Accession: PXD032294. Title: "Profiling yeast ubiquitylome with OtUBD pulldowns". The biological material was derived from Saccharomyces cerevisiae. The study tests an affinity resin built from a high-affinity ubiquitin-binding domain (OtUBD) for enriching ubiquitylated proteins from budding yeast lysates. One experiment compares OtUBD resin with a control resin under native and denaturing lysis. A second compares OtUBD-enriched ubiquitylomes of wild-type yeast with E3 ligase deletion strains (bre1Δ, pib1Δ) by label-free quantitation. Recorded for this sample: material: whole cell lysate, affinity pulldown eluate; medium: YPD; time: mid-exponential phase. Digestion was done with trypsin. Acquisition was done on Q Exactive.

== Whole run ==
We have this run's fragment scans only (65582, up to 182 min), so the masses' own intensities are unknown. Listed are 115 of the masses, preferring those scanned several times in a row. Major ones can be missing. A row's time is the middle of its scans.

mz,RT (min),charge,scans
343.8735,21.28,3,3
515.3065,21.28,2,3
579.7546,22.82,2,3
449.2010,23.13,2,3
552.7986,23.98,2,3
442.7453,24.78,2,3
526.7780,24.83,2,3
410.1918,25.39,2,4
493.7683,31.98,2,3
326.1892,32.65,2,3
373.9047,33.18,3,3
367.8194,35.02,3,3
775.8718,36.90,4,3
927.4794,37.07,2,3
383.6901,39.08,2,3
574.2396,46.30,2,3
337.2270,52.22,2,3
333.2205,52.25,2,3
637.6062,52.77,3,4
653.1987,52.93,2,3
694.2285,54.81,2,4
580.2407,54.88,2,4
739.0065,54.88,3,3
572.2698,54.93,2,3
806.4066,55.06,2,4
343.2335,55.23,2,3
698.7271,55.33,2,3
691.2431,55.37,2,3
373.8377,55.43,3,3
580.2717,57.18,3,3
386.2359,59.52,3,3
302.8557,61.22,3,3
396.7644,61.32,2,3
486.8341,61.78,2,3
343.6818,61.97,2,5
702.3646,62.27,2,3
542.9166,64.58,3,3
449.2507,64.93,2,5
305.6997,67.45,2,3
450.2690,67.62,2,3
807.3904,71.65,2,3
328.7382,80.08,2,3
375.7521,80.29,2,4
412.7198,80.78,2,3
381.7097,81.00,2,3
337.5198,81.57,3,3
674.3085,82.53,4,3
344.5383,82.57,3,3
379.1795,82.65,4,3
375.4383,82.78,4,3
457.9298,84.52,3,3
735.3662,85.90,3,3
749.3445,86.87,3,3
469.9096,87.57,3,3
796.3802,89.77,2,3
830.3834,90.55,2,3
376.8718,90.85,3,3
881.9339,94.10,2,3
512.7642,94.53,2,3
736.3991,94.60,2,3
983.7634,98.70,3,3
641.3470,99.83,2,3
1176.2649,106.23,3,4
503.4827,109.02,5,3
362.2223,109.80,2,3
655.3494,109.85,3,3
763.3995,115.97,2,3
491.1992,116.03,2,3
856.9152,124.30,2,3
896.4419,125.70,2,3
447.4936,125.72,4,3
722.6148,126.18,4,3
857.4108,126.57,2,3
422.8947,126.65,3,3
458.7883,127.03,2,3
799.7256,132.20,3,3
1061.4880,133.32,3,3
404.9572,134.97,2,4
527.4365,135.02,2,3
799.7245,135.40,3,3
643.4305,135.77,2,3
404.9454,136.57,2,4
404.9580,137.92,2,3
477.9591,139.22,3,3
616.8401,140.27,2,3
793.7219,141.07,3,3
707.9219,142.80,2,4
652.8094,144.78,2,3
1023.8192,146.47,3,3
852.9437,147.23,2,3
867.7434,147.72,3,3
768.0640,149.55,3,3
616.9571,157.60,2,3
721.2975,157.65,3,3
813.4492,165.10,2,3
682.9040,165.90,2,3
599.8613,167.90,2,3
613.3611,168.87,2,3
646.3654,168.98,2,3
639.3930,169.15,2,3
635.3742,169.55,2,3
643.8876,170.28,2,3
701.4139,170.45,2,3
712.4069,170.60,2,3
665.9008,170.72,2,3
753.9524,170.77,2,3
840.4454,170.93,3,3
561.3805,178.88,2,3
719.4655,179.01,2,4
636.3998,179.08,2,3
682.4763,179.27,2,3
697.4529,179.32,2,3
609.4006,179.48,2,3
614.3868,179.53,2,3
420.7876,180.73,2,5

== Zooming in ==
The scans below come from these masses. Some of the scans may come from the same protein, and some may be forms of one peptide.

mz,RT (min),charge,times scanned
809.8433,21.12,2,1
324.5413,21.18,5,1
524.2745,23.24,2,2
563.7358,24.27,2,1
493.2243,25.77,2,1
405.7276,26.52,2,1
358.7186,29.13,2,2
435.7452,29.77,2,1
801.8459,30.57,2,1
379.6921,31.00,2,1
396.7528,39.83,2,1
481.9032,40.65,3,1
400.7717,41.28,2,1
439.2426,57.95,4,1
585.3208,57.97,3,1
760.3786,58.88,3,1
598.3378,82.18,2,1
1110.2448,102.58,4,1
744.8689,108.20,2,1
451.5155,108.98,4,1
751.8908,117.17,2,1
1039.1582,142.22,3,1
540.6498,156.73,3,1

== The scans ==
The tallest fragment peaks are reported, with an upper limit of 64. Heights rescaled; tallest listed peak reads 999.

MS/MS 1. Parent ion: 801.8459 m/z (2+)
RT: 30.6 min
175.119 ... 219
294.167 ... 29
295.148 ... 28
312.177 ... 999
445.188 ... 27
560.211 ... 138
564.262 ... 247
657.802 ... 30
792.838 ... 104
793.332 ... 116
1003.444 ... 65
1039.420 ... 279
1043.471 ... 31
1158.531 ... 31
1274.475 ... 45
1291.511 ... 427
What each peak is: 175.119 = y1+, 312.177 = y2+, 564.262 = y4+, 793.332 = y6+, 1043.471 = y8+, 657.802 = y10++, 445.188 = b3+, 560.211 = b4+, 1039.420 = b8+, 1291.511 = b10+, 294.167 = y2-H2O+, 295.148 = y2-NH3+, 1274.475 = b10-NH3+, 792.838 = p-H2O++
Interpretation: (+42.01)-MDRDHINDHDHR
Match confidence: very high
Alternative assignments: none
Protein: Protein SNA3 (SNA3, P14359)

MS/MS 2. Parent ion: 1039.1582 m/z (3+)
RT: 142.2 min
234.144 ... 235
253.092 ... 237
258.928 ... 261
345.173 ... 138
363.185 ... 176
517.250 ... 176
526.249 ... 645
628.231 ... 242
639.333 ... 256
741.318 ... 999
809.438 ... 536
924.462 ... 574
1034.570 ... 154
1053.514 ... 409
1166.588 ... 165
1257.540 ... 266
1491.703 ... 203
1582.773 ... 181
What each peak is: 234.144 = y2+, 363.185 = y3+, 526.249 = y4+, 639.333 = y5+, 809.438 = y7+, 924.462 = y8+, 1053.514 = y9+, 1166.588 = y10+, 253.092 = b2+, 628.231 = b5+, 741.318 = b6+, 1257.540 = b11+, 345.173 = y3-H2O+, 1491.703 = y26-H2O++
Interpretation: DHPDYIPGTFNIYSSQNLEN(+0.98)GIIYESK
Match confidence: very high
Alternative assignments: none
Protein: Protein HOL1 (HOL1, P53389)

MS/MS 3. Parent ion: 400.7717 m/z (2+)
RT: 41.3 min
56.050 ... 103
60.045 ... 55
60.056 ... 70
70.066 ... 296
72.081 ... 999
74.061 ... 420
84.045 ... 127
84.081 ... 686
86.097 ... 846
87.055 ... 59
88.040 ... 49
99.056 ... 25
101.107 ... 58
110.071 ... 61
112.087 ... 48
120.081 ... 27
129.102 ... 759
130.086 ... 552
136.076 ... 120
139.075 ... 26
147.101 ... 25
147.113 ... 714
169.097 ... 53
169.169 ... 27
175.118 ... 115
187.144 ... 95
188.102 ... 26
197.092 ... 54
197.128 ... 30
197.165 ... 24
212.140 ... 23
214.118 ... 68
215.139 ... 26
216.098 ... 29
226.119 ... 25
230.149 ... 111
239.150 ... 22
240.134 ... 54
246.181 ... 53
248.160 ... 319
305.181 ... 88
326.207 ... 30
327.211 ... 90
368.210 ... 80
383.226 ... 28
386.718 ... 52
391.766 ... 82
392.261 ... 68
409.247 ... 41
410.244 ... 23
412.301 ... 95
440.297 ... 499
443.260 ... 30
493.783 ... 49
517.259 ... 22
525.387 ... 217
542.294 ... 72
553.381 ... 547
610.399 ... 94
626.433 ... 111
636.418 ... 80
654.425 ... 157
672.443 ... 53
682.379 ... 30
What each peak is: 147.113 = y1+, 248.160 = y2+, 327.211 = b3+, 440.297 = b4+, 553.381 = b5+, 654.425 = b6+, 129.102 = y1-H2O+, 130.086 = y1-NH3+, 230.149 = y2-H2O+, 239.150 = b2-NH3+, 212.140 = b4-NH3++, 636.418 = b6-H2O+, 412.301 = a4+, 525.387 = a5+, 626.433 = a6+, 391.766 = p-H2O++, 392.261 = p-NH3++, 187.144 = internal-LT-CO, 197.128 = internal-LT-H2O, 215.139 = internal-LT, 72.081 = V immonium, 74.061 = T immonium, 84.081 = K-NH3 immonium, 86.097 = L/I immonium, 101.107 = K immonium, 112.087 = R-NH3 immonium
Interpretation: RVAILTK
Match confidence: very high
Alternative assignments: none
Protein: Protein HOL1 (HOL1, P53389)

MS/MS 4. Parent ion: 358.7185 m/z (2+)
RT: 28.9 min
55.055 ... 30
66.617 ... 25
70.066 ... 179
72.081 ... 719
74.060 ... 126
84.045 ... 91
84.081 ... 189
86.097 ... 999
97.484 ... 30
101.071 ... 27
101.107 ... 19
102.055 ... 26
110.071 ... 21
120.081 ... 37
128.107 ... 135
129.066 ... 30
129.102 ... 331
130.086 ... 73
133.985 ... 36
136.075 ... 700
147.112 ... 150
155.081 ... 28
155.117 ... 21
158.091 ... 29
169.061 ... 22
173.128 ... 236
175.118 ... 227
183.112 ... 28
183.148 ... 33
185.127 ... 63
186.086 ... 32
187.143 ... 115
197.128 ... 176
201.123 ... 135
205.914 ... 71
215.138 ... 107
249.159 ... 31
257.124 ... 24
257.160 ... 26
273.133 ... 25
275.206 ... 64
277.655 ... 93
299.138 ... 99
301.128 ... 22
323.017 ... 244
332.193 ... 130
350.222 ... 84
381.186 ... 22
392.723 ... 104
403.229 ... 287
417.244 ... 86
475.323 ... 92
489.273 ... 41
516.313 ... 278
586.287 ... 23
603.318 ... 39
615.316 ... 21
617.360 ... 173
What each peak is: 147.112 = y1+, 332.193 = y3+, 403.229 = y4+, 516.313 = y5+, 617.360 = y6+, 201.123 = b2+, 129.102 = y1-H2O+, 130.086 = y1-NH3+, 257.160 = y2-H2O+, 183.112 = b2-H2O+, 173.128 = a2+, 129.066 = internal-AG, 158.091 = internal-GQ-CO, 185.127 = internal-IA, 186.086 = internal-GQ, 187.143 = internal-TI-CO, 197.128 = internal-TI-H2O, 215.138 = internal-TI, 257.124 = internal-AGQ, 72.081 = V immonium, 74.060 = T immonium, 84.045 = Q-NH3 immonium, 84.081 = K-NH3 immonium, 86.097 = L/I immonium, 101.071 = Q immonium, 101.107 = K immonium
Interpretation: VTIAGQK
Match confidence: very high
Alternative assignments: none
Protein: Ribosome quality control complex subunit 2 (RQC2, Q12532)

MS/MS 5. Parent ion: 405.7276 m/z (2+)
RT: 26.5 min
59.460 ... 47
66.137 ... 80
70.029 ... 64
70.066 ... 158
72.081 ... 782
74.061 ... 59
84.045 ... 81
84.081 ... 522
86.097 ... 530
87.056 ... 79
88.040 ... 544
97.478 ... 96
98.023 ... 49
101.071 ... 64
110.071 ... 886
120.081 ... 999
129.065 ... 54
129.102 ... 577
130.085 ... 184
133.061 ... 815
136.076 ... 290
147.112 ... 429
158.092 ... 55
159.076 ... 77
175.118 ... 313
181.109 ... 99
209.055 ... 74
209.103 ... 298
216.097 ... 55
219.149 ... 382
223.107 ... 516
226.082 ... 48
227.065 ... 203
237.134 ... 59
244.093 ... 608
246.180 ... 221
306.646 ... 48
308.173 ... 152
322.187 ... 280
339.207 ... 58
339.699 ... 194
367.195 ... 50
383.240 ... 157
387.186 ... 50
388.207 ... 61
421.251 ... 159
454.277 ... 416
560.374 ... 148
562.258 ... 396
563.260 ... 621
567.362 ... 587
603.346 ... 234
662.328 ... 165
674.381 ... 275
What each peak is: 147.112 = y1+, 246.180 = y2+, 383.240 = y3+, 454.277 = y4+, 567.362 = y5+, 244.093 = b2+, 129.102 = y1-H2O+, 130.085 = y1-NH3+, 339.699 = y6-NH3++, 226.082 = b2-H2O+, 227.065 = b2-NH3+, 88.040 = a1+, 216.097 = a2+, 181.109 = internal-AH-CO, 209.103 = internal-AH, 237.134 = internal-HV, 308.173 = internal-AHV, 322.187 = internal-LAH, 72.081 = V immonium, 84.045 = Q-NH3 immonium, 84.081 = K-NH3 immonium, 86.097 = L/I immonium, 101.071 = Q immonium, 110.071 = H immonium
Interpretation: DQLAHVK
Match confidence: very high
Alternative assignments: none
Protein: Serine/threonine-protein kinase CBK1 (CBK1, P53894)

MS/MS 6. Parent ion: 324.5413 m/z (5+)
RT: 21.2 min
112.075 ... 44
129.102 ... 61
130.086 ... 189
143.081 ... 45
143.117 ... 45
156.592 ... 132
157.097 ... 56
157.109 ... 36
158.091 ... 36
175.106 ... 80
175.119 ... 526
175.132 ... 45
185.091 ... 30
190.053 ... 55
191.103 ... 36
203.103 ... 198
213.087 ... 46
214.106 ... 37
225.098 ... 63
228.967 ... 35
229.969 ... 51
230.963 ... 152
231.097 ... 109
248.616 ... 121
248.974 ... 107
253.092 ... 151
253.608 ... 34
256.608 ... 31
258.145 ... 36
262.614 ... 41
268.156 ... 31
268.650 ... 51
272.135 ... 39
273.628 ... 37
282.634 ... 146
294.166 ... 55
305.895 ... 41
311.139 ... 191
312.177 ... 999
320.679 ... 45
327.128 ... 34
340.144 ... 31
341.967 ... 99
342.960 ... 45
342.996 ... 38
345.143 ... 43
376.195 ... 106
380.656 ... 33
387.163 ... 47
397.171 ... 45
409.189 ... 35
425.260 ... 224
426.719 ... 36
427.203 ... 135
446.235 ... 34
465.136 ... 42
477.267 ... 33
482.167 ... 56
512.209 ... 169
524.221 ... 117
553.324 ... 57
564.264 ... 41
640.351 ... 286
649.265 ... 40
Relative to scan 1, this peptide measures about 15.99 Da heavier. Shared peaks include scan 1's y1+, y2+ and y4+.
What each peak is: 175.119 = y1+, 312.177 = y2+, 156.592 = y2++, 427.203 = y3+, 214.106 = y3++, 564.264 = y4+, 282.634 = y4++, 340.144 = y5++, 397.171 = y6++, 190.053 = b1+, 231.097 = b3++, 157.109 = y1-H2O+, 158.091 = y1-NH3+, 294.166 = y2-H2O+, 409.189 = y3-H2O+, 273.628 = y4-H2O++, 512.209 = b4-CH4SO+, 649.265 = b5-CH4SO+, 387.163 = internal-DRD, 524.221 = internal-DRDH
Interpretation: (+42.01)-M(+15.99)DRDHINDHDHR
Match confidence: very high
Alternative assignments: none
Protein: Protein SNA3 (SNA3, P14359)

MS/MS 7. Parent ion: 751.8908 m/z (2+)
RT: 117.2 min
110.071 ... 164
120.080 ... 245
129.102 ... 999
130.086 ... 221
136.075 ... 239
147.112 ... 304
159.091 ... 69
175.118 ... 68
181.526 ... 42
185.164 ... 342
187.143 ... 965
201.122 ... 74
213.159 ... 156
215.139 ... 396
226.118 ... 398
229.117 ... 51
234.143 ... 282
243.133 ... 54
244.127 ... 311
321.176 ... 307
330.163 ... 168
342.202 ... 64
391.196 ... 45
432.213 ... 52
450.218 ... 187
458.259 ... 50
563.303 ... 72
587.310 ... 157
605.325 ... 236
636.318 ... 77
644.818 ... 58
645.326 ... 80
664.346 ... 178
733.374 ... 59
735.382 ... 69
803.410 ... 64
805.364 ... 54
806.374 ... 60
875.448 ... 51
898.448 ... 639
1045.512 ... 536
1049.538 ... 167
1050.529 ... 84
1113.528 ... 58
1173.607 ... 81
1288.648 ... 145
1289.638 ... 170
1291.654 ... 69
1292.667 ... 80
What each peak is: 147.112 = y1+, 234.143 = y2+, 321.176 = y3+, 450.218 = y4+, 563.303 = y5+, 664.346 = y6+, 898.448 = y8+, 1045.512 = y9+, 1173.607 = y10+, 587.310 = y10++, 1288.648 = y11+, 644.818 = y11++, 215.139 = b2+, 330.163 = b3+, 458.259 = b4+, 605.325 = b5+, 129.102 = y1-H2O+, 130.086 = y1-NH3+, 432.213 = y4-H2O+, 733.374 = y7-H2O+, 636.318 = y11-NH3++, 187.143 = a2+, 201.122 = internal-LD-CO, 229.117 = internal-LD, 243.133 = internal-IE, 244.127 = internal-DK, 391.196 = internal-DKF, 120.080 = F immonium, 645.326 = y11++ iso1
Interpretation: TLDKFFSTIESSK
Match confidence: very high
Alternative assignments: none
Protein: Ribosome quality control complex subunit 2 (RQC2, Q12532)

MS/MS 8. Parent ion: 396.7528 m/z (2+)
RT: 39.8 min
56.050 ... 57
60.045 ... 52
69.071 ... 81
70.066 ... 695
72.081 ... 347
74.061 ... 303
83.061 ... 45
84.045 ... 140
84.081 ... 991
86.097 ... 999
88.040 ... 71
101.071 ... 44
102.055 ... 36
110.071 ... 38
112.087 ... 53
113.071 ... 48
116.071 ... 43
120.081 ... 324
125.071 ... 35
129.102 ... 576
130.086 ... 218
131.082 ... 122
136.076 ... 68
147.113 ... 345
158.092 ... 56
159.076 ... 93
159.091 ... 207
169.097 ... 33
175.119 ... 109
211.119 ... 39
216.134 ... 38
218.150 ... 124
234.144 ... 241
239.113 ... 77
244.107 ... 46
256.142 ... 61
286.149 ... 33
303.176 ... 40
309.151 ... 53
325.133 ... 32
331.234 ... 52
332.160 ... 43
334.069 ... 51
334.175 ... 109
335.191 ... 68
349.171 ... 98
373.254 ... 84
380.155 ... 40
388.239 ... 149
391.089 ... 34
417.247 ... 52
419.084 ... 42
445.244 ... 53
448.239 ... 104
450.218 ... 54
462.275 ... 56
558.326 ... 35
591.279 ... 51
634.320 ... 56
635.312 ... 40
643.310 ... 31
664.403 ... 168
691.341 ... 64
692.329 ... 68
What each peak is: 147.113 = y1+, 218.150 = y2+, 331.234 = y3+, 664.403 = y6+, 462.275 = b4+, 129.102 = y1-H2O+, 130.086 = y1-NH3+, 169.097 = b2-NH3+, 332.160 = b3-NH3+, 445.244 = b4-NH3+, 558.326 = b5-NH3+, 388.239 = p-NH3++, 334.175 = internal-GYI, 84.081 = K-NH3 immonium, 86.097 = L/I immonium, 136.076 = Y immonium
Interpretation: KGYILAK
Match confidence: very high
Alternative assignments: none
Protein: Ribosome quality control complex subunit 2 (RQC2, Q12532)

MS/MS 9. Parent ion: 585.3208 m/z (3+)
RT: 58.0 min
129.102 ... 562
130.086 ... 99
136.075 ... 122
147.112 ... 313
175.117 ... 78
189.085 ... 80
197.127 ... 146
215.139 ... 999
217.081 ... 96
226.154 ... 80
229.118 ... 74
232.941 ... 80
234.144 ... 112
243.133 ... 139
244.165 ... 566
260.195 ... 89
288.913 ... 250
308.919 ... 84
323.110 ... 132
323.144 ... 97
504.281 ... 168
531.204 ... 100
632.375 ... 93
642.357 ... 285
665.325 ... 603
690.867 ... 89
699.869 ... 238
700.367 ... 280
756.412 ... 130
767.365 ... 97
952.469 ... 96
What each peak is: 147.112 = y1+, 244.165 = y2+, 504.281 = y4+, 632.375 = y5+, 642.357 = y11++, 699.869 = y12++, 756.412 = y13++, 243.133 = b2+, 129.102 = y1-H2O+, 130.086 = y1-NH3+, 226.154 = y2-H2O+, 690.867 = y12-H2O++, 215.139 = a2+, 229.118 = internal-ID, 136.075 = Y immonium, 700.367 = y12++ iso1
Interpretation: ELIDGSKEHLKPYPK
Match confidence: very high
Alternative assignments: none
Protein: Protein HOL1 (HOL1, P53389)

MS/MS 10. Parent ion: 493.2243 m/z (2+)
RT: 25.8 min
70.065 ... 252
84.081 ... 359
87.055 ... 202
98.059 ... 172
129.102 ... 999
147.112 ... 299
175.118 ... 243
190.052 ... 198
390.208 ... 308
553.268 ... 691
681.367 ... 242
What each peak is: 175.118 = y1+, 390.208 = y3+, 553.268 = y4+, 681.367 = y5+, 190.052 = b1+, 84.081 = K-NH3 immonium, 87.055 = N immonium
Interpretation: (+42.01)-M(+15.99)DKYTNR
Match confidence: very high
Alternative assignments: none
Protein: Protein HOL1 (HOL1, P53389)

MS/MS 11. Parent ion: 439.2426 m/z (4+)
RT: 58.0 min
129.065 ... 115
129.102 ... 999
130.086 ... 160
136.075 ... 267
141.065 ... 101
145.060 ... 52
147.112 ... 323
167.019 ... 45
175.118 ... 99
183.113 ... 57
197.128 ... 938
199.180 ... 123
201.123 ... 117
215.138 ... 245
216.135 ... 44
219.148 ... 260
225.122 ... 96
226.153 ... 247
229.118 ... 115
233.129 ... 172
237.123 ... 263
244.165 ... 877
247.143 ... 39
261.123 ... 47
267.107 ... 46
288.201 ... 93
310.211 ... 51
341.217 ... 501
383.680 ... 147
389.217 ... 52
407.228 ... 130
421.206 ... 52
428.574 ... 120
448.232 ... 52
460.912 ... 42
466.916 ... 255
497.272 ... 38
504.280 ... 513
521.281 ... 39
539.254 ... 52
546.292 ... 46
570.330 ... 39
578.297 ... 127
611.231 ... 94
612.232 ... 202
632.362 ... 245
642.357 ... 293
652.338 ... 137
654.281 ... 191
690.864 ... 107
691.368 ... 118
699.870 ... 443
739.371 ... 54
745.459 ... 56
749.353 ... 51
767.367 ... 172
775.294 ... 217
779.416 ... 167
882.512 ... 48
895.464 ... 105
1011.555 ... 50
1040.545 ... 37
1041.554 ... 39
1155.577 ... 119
The same neutral mass as scan 9, at another charge and at about the same time. The peaks in common include that scan's y1+, y2+, y4+, y11++ and y12++.
What each peak is: 147.112 = y1+, 244.165 = y2+, 407.228 = y3+, 504.280 = y4+, 745.459 = y6+, 882.512 = y7+, 1011.555 = y8+, 570.330 = y9++, 642.357 = y11++, 428.574 = y11+++, 699.870 = y12++, 466.916 = y12+++, 129.102 = y1-H2O+, 130.086 = y1-NH3+, 226.153 = y2-H2O+, 389.217 = y3-H2O+, 690.864 = y12-H2O++, 225.122 = b2-H2O+, 215.138 = a2+, 136.075 = Y immonium, 691.368 = y12-H2O++ iso1
Interpretation: ELIDGSKEHLKPYPK
Match confidence: very high
Alternative assignments: none
Protein: Protein HOL1 (HOL1, P53389)

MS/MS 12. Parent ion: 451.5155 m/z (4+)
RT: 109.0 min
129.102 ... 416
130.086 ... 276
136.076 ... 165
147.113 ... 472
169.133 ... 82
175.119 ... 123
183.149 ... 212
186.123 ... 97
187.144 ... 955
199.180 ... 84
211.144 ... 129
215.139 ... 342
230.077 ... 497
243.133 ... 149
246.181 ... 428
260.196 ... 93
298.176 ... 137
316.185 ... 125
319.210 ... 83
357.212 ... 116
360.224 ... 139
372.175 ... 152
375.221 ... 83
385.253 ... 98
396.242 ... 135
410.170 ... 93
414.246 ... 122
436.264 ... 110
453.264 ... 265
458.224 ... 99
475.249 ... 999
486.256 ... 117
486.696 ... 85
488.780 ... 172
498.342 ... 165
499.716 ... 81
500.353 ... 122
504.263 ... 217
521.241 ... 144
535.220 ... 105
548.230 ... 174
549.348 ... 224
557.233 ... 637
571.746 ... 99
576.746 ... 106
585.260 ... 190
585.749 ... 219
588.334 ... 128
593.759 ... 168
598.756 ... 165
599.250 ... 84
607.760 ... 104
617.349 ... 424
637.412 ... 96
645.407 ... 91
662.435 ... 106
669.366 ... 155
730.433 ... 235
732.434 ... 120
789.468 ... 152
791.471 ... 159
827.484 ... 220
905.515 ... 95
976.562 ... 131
What each peak is: 147.113 = y1+, 246.181 = y2+, 375.221 = y3+, 504.263 = y4+, 617.349 = y5+, 730.433 = y6+, 827.484 = y7+, 414.246 = y7++, 186.123 = b2+, 436.264 = b4+, 549.348 = b5+, 662.435 = b6+, 791.471 = b7+, 396.242 = b7++, 905.515 = b8+, 453.264 = b8++, 976.562 = b9+, 488.780 = b9++, 129.102 = y1-H2O+, 130.086 = y1-NH3+, 357.212 = y3-H2O+, 486.256 = y4-H2O+, 645.407 = b6-NH3+, 372.175 = internal-IEE
Interpretation: KGHLIIENAPLIEEVK
Match confidence: very high
Alternative assignments: none
Protein: Ribosome quality control complex subunit 2 (RQC2, Q12532)

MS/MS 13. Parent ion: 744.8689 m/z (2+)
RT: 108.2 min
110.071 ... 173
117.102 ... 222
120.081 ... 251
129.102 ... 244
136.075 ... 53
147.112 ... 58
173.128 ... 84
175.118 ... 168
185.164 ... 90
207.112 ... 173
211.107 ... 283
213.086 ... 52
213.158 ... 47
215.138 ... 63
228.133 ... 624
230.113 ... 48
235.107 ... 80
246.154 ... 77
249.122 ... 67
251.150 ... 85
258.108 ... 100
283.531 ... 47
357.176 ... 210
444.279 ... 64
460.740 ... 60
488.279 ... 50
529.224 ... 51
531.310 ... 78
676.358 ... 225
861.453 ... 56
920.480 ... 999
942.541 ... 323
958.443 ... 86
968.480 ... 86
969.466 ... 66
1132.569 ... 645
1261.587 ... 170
What each peak is: 175.118 = y1+, 246.154 = y2+, 488.279 = y4+, 676.358 = y6+, 920.480 = y8+, 460.740 = y8++, 228.133 = b2+, 357.176 = b3+, 211.107 = b2-NH3+, 207.112 = internal-FS-CO, 213.086 = internal-PD, 215.138 = internal-TI, 230.113 = internal-QE-CO, 235.107 = internal-FS, 258.108 = internal-QE, 120.081 = F immonium
Interpretation: VQEPDPFSTIEAR
Match confidence: very high
Alternative assignments: none
Protein: UBX domain-containing protein 5 (UBX5, Q06682)

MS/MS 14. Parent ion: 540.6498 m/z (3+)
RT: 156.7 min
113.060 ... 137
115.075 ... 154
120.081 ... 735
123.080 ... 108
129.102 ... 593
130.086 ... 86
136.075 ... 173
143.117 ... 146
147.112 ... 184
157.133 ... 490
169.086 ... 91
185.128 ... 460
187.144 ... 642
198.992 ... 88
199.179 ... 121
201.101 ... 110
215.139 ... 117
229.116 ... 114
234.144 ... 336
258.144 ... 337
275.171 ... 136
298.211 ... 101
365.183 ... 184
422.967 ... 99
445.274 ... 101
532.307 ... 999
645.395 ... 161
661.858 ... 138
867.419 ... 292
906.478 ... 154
What each peak is: 147.112 = y1+, 234.144 = y2+, 365.183 = y3+, 906.478 = y8+, 185.128 = b2+, 298.211 = b3+, 129.102 = y1-H2O+, 130.086 = y1-NH3+, 157.133 = a2+, 120.081 = F immonium
Interpretation: LALLFRPPFSIMSK
Match confidence: high
Alternative assignments: none
Protein: UBX domain-containing protein 5 (UBX5, Q06682)

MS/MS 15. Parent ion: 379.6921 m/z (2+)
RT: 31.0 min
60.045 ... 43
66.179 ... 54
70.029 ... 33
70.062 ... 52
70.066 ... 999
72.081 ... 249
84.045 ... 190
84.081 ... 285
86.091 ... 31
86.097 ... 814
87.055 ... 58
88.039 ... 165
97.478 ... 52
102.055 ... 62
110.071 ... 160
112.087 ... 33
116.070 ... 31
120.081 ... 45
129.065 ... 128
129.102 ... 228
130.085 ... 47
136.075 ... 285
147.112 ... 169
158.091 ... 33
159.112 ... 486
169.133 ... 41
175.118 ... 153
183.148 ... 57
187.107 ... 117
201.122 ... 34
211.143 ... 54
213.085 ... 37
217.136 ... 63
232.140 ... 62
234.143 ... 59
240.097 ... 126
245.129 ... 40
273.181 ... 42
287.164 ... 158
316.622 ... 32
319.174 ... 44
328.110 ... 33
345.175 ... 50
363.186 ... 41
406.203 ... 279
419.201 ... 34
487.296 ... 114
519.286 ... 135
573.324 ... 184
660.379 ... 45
What each peak is: 175.118 = y1+, 232.140 = y2+, 319.174 = y3+, 406.203 = y4+, 519.286 = y5+, 240.097 = b2+, 158.091 = y1-NH3+, 84.045 = a1+, 345.175 = internal-LSSG, 60.045 = S immonium, 86.097 = L/I immonium, 112.087 = R-NH3 immonium
Interpretation: (-17.03)-QQLSSGR
Match confidence: very high
Alternative assignments: none
Protein: Protein SNA3 (SNA3, P14359)

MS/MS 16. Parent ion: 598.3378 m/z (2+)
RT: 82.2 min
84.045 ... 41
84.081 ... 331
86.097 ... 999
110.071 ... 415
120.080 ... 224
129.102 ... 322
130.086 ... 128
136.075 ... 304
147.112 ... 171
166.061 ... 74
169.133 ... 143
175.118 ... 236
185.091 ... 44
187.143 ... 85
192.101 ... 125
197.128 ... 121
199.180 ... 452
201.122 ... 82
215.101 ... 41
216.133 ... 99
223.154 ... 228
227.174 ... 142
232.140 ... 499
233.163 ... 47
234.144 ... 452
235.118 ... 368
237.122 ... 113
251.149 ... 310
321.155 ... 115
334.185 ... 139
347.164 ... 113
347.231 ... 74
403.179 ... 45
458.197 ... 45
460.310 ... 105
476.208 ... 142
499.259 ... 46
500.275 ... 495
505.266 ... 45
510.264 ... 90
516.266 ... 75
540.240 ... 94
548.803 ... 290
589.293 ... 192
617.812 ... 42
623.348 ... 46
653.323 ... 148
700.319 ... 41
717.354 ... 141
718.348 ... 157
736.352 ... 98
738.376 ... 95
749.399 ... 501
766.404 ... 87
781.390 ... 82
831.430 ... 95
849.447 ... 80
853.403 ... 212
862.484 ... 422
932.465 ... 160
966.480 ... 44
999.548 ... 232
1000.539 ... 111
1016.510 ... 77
What each peak is: 147.112 = y1+, 234.144 = y2+, 347.231 = y3+, 460.310 = y4+, 749.399 = y7+, 862.484 = y8+, 999.548 = y9+, 500.275 = y9++, 548.803 = y10++, 197.128 = b2+, 334.185 = b3+, 736.352 = b7+, 849.447 = b8+, 129.102 = y1-H2O+, 130.086 = y1-NH3+, 216.133 = y2-H2O+, 718.348 = b7-H2O+, 831.430 = b8-H2O+, 169.133 = a2+, 199.180 = internal-LL-CO, 201.122 = internal-LS, 223.154 = internal-HL-CO, 227.174 = internal-LL, 235.118 = internal-PH, 251.149 = internal-HL, 403.179 = internal-LSSD, 84.081 = K-NH3 immonium, 86.097 = L/I immonium, 110.071 = H immonium
Interpretation: VPHLSSDLLSK
Match confidence: very high
Alternative assignments: none
Protein: Ribosome quality control complex subunit 2 (RQC2, Q12532)

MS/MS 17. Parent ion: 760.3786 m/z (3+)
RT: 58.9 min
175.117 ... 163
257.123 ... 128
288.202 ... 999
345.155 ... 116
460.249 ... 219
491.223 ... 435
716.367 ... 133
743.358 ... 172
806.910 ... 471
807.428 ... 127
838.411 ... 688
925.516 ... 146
What each peak is: 175.117 = y1+, 460.249 = y4+, 925.516 = y8+, 838.411 = y14++, 491.223 = b4+, 345.155 = b3-H2O+, 257.123 = internal-QQ
Interpretation: FSQQIPSQQYM(+15.99)HTVKPTSR
Match confidence: high
Alternative assignments: none
Protein: Protein PAM1 (PAM1, P37304)

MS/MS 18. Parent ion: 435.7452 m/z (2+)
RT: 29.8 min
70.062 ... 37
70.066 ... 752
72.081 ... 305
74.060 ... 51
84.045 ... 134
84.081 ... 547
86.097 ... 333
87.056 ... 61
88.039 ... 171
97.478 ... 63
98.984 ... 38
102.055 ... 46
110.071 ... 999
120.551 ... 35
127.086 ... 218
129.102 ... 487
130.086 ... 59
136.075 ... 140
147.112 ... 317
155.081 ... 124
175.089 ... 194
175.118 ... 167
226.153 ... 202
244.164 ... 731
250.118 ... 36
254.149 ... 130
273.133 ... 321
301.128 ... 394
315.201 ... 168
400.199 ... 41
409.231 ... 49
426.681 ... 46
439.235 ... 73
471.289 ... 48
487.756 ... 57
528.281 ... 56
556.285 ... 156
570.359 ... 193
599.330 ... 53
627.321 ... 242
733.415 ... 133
What each peak is: 147.112 = y1+, 244.164 = y2+, 315.201 = y3+, 471.289 = y5+, 570.359 = y6+, 733.415 = y7+, 301.128 = b2+, 400.199 = b3+, 556.285 = b5+, 627.321 = b6+, 129.102 = y1-H2O+, 130.086 = y1-NH3+, 226.153 = y2-H2O+, 273.133 = a2+, 599.330 = a6+, 70.066 = P immonium, 72.081 = V immonium, 84.081 = K-NH3 immonium, 110.071 = H immonium, 136.075 = Y immonium
Interpretation: HYVGVAPK
Match confidence: very high
Alternative assignments: none
Protein: Protein MAK16 (MAK16, P10962)

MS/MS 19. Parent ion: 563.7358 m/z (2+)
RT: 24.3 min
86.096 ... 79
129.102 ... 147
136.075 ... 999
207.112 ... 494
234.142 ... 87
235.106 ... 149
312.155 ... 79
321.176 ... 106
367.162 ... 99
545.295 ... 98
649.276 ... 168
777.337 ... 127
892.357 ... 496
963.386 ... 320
What each peak is: 649.276 = y5+, 777.337 = y6+, 892.357 = y7+, 963.386 = y8+, 235.106 = b2+, 207.112 = a2+, 136.075 = Y immonium
Interpretation: YADQDETER
Match confidence: very high
Alternative assignments: none
Protein: Ribosome quality control complex subunit 2 (RQC2, Q12532)

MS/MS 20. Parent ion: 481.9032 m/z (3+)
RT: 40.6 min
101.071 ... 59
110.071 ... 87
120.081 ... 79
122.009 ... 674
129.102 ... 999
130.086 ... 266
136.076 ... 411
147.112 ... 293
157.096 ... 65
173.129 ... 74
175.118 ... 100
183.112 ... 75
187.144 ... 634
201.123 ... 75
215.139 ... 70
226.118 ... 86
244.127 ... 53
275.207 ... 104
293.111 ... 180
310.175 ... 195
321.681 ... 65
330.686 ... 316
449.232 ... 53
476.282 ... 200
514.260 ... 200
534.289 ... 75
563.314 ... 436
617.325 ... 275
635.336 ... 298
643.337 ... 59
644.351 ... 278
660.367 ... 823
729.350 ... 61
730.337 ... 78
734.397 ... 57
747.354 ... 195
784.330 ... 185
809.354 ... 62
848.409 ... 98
What each peak is: 147.112 = y1+, 275.207 = y2+, 476.282 = y4+, 563.314 = y5+, 660.367 = y6+, 330.686 = y6++, 809.354 = y7+, 534.289 = b4+, 635.336 = b5+, 784.330 = b6+, 129.102 = y1-H2O+, 130.086 = y1-NH3+, 643.337 = y6-NH3+, 321.681 = y6-H2O++, 617.325 = b5-H2O+, 293.111 = internal-YE, 514.260 = internal-PSSNK, 136.076 = Y immonium
Interpretation: KLYETC(+45.99)PSSNKK
Match confidence: very high
Alternative assignments: none
Protein: Uncharacterized membrane protein YNL320W (YNL320W, P42840)

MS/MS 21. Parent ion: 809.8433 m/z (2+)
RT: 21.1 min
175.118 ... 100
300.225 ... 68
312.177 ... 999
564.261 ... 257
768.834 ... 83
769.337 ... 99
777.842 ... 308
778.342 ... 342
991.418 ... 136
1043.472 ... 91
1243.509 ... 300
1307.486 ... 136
The same neutral mass as scan 6, at another charge and at about the same time. Shared peaks include that scan's y1+, y2+ and y4+.
What each peak is: 175.118 = y1+, 312.177 = y2+, 564.261 = y4+, 1043.472 = y8+, 991.418 = b8-CH4SO+, 1243.509 = b10-CH4SO+, 777.842 = p-CH4SO++, 778.342 = p-CH4SO++ iso1
Interpretation: (+42.01)-M(+15.99)DRDHINDHDHR
Match confidence: high
Alternative assignments: none
Protein: Protein SNA3 (SNA3, P14359)

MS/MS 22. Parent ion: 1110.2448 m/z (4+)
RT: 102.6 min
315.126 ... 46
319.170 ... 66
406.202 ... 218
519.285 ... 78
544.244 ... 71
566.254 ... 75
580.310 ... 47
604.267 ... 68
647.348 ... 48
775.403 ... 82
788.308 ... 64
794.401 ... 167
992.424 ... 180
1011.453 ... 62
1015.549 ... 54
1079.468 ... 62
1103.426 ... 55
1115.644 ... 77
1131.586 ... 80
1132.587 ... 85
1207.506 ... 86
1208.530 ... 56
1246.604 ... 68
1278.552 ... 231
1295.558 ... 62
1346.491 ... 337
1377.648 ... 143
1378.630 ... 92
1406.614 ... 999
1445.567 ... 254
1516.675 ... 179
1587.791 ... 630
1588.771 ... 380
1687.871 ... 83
What each peak is: 319.170 = y3+, 406.202 = y4+, 519.285 = y5+, 647.348 = y6+, 775.403 = y7+, 1131.586 = y9+, 1246.604 = y10+, 1377.648 = y11+, 1587.791 = y13+, 794.401 = y13++, 1516.675 = y27++, 1011.453 = y27+++, 566.254 = b5+, 992.424 = b9+, 1079.468 = b10+, 1207.506 = b11+, 604.267 = b11++, 1278.552 = b12+, 1406.614 = b13+, 1378.630 = a13+, 544.244 = internal-PPAYD, 1132.587 = y9+ iso1
Interpretation: DLEAHPAEESQAQPPAYDEDDEAGADVPLMDNK(+114.03)QQLSSGR
Match confidence: low
Alternative assignments: none
Protein: Protein SNA3 (SNA3, P14359), if the peptide is right

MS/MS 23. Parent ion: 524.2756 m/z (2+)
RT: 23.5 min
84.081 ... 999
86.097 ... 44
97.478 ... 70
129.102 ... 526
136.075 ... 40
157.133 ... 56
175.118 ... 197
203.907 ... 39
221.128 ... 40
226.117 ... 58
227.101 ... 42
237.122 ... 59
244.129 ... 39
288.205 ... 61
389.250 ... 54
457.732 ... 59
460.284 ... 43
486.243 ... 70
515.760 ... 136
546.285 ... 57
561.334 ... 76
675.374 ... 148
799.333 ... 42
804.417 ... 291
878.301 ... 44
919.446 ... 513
What each peak is: 175.118 = y1+, 389.250 = y3+, 460.284 = y4+, 561.334 = y5+, 675.374 = y6+, 804.417 = y7+, 919.446 = y8+, 244.129 = b2+, 226.117 = b2-H2O+, 227.101 = b2-NH3+, 515.760 = p-NH3++, 84.081 = K-NH3 immonium, 86.097 = L/I immonium
Interpretation: KDENTALTR
Match confidence: very high
Alternative assignments: none
Protein: Protein PAM1 (PAM1, P37304)

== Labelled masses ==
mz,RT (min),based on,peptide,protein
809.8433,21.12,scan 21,(+42.01)-M(+15.99)DRDHINDHDHR,SNA3
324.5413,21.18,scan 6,(+42.01)-M(+15.99)DRDHINDHDHR,SNA3
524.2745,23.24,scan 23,KDENTALTR,PAM1
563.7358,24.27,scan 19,YADQDETER,RQC2
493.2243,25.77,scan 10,(+42.01)-M(+15.99)DKYTNR,HOL1
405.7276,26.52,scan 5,DQLAHVK,CBK1
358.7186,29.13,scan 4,VTIAGQK,RQC2
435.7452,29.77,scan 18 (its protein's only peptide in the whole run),HYVGVAPK,MAK16 (rests on one peptide)
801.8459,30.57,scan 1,(+42.01)-MDRDHINDHDHR,SNA3
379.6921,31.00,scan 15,(-17.03)-QQLSSGR,SNA3
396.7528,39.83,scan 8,KGYILAK,RQC2
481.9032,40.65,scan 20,KLYETC(+45.99)PSSNKK,YNL320W
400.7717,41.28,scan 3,RVAILTK,HOL1
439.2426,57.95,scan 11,ELIDGSKEHLKPYPK,HOL1
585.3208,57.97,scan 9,ELIDGSKEHLKPYPK,HOL1
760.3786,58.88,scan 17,FSQQIPSQQYM(+15.99)HTVKPTSR,PAM1
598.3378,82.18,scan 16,VPHLSSDLLSK,RQC2
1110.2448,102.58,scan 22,DLEAHPAEESQAQPPAYDEDDEAGADVPLMDNK(+114.03)QQLSSGR (only a guess),"SNA3, if the peptide is right"
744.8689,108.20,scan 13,VQEPDPFSTIEAR,UBX5
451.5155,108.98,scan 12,KGHLIIENAPLIEEVK,RQC2
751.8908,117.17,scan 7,TLDKFFSTIESSK,RQC2
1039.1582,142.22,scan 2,DHPDYIPGTFNIYSSQNLEN(+0.98)GIIYESK,HOL1
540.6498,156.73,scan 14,LALLFRPPFSIMSK,UBX5

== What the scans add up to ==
- Scans 1, 6, 15 and 21: 2 peptides of Protein SNA3 (SNA3, P14359). These scans cover residues 1-12 and 126-132 of its 133 residues. Scan 22 may belong here too.
- Scans 2, 3, 9, 10 and 11: 4 peptides of Protein HOL1 (HOL1, P53389). These scans cover residues 1-34 and 320-341 of its 586 residues.
- Scans 4, 7, 8, 12, 16 and 19: 6 peptides of Ribosome quality control complex subunit 2 (RQC2, Q12532). These scans cover residues 228-238, 282-288, 336-348, 388-403, 851-859 and 1016-1022 of its 1038 residues.
- Scans 13 and 14: 2 peptides of UBX domain-containing protein 5 (UBX5, Q06682). These scans cover residues 208-221 and 395-407 of its 500 residues.
- Scans 17 and 23: 2 peptides of Protein PAM1 (PAM1, P37304). These scans cover residues 353-361 and 602-620 of its 830 residues.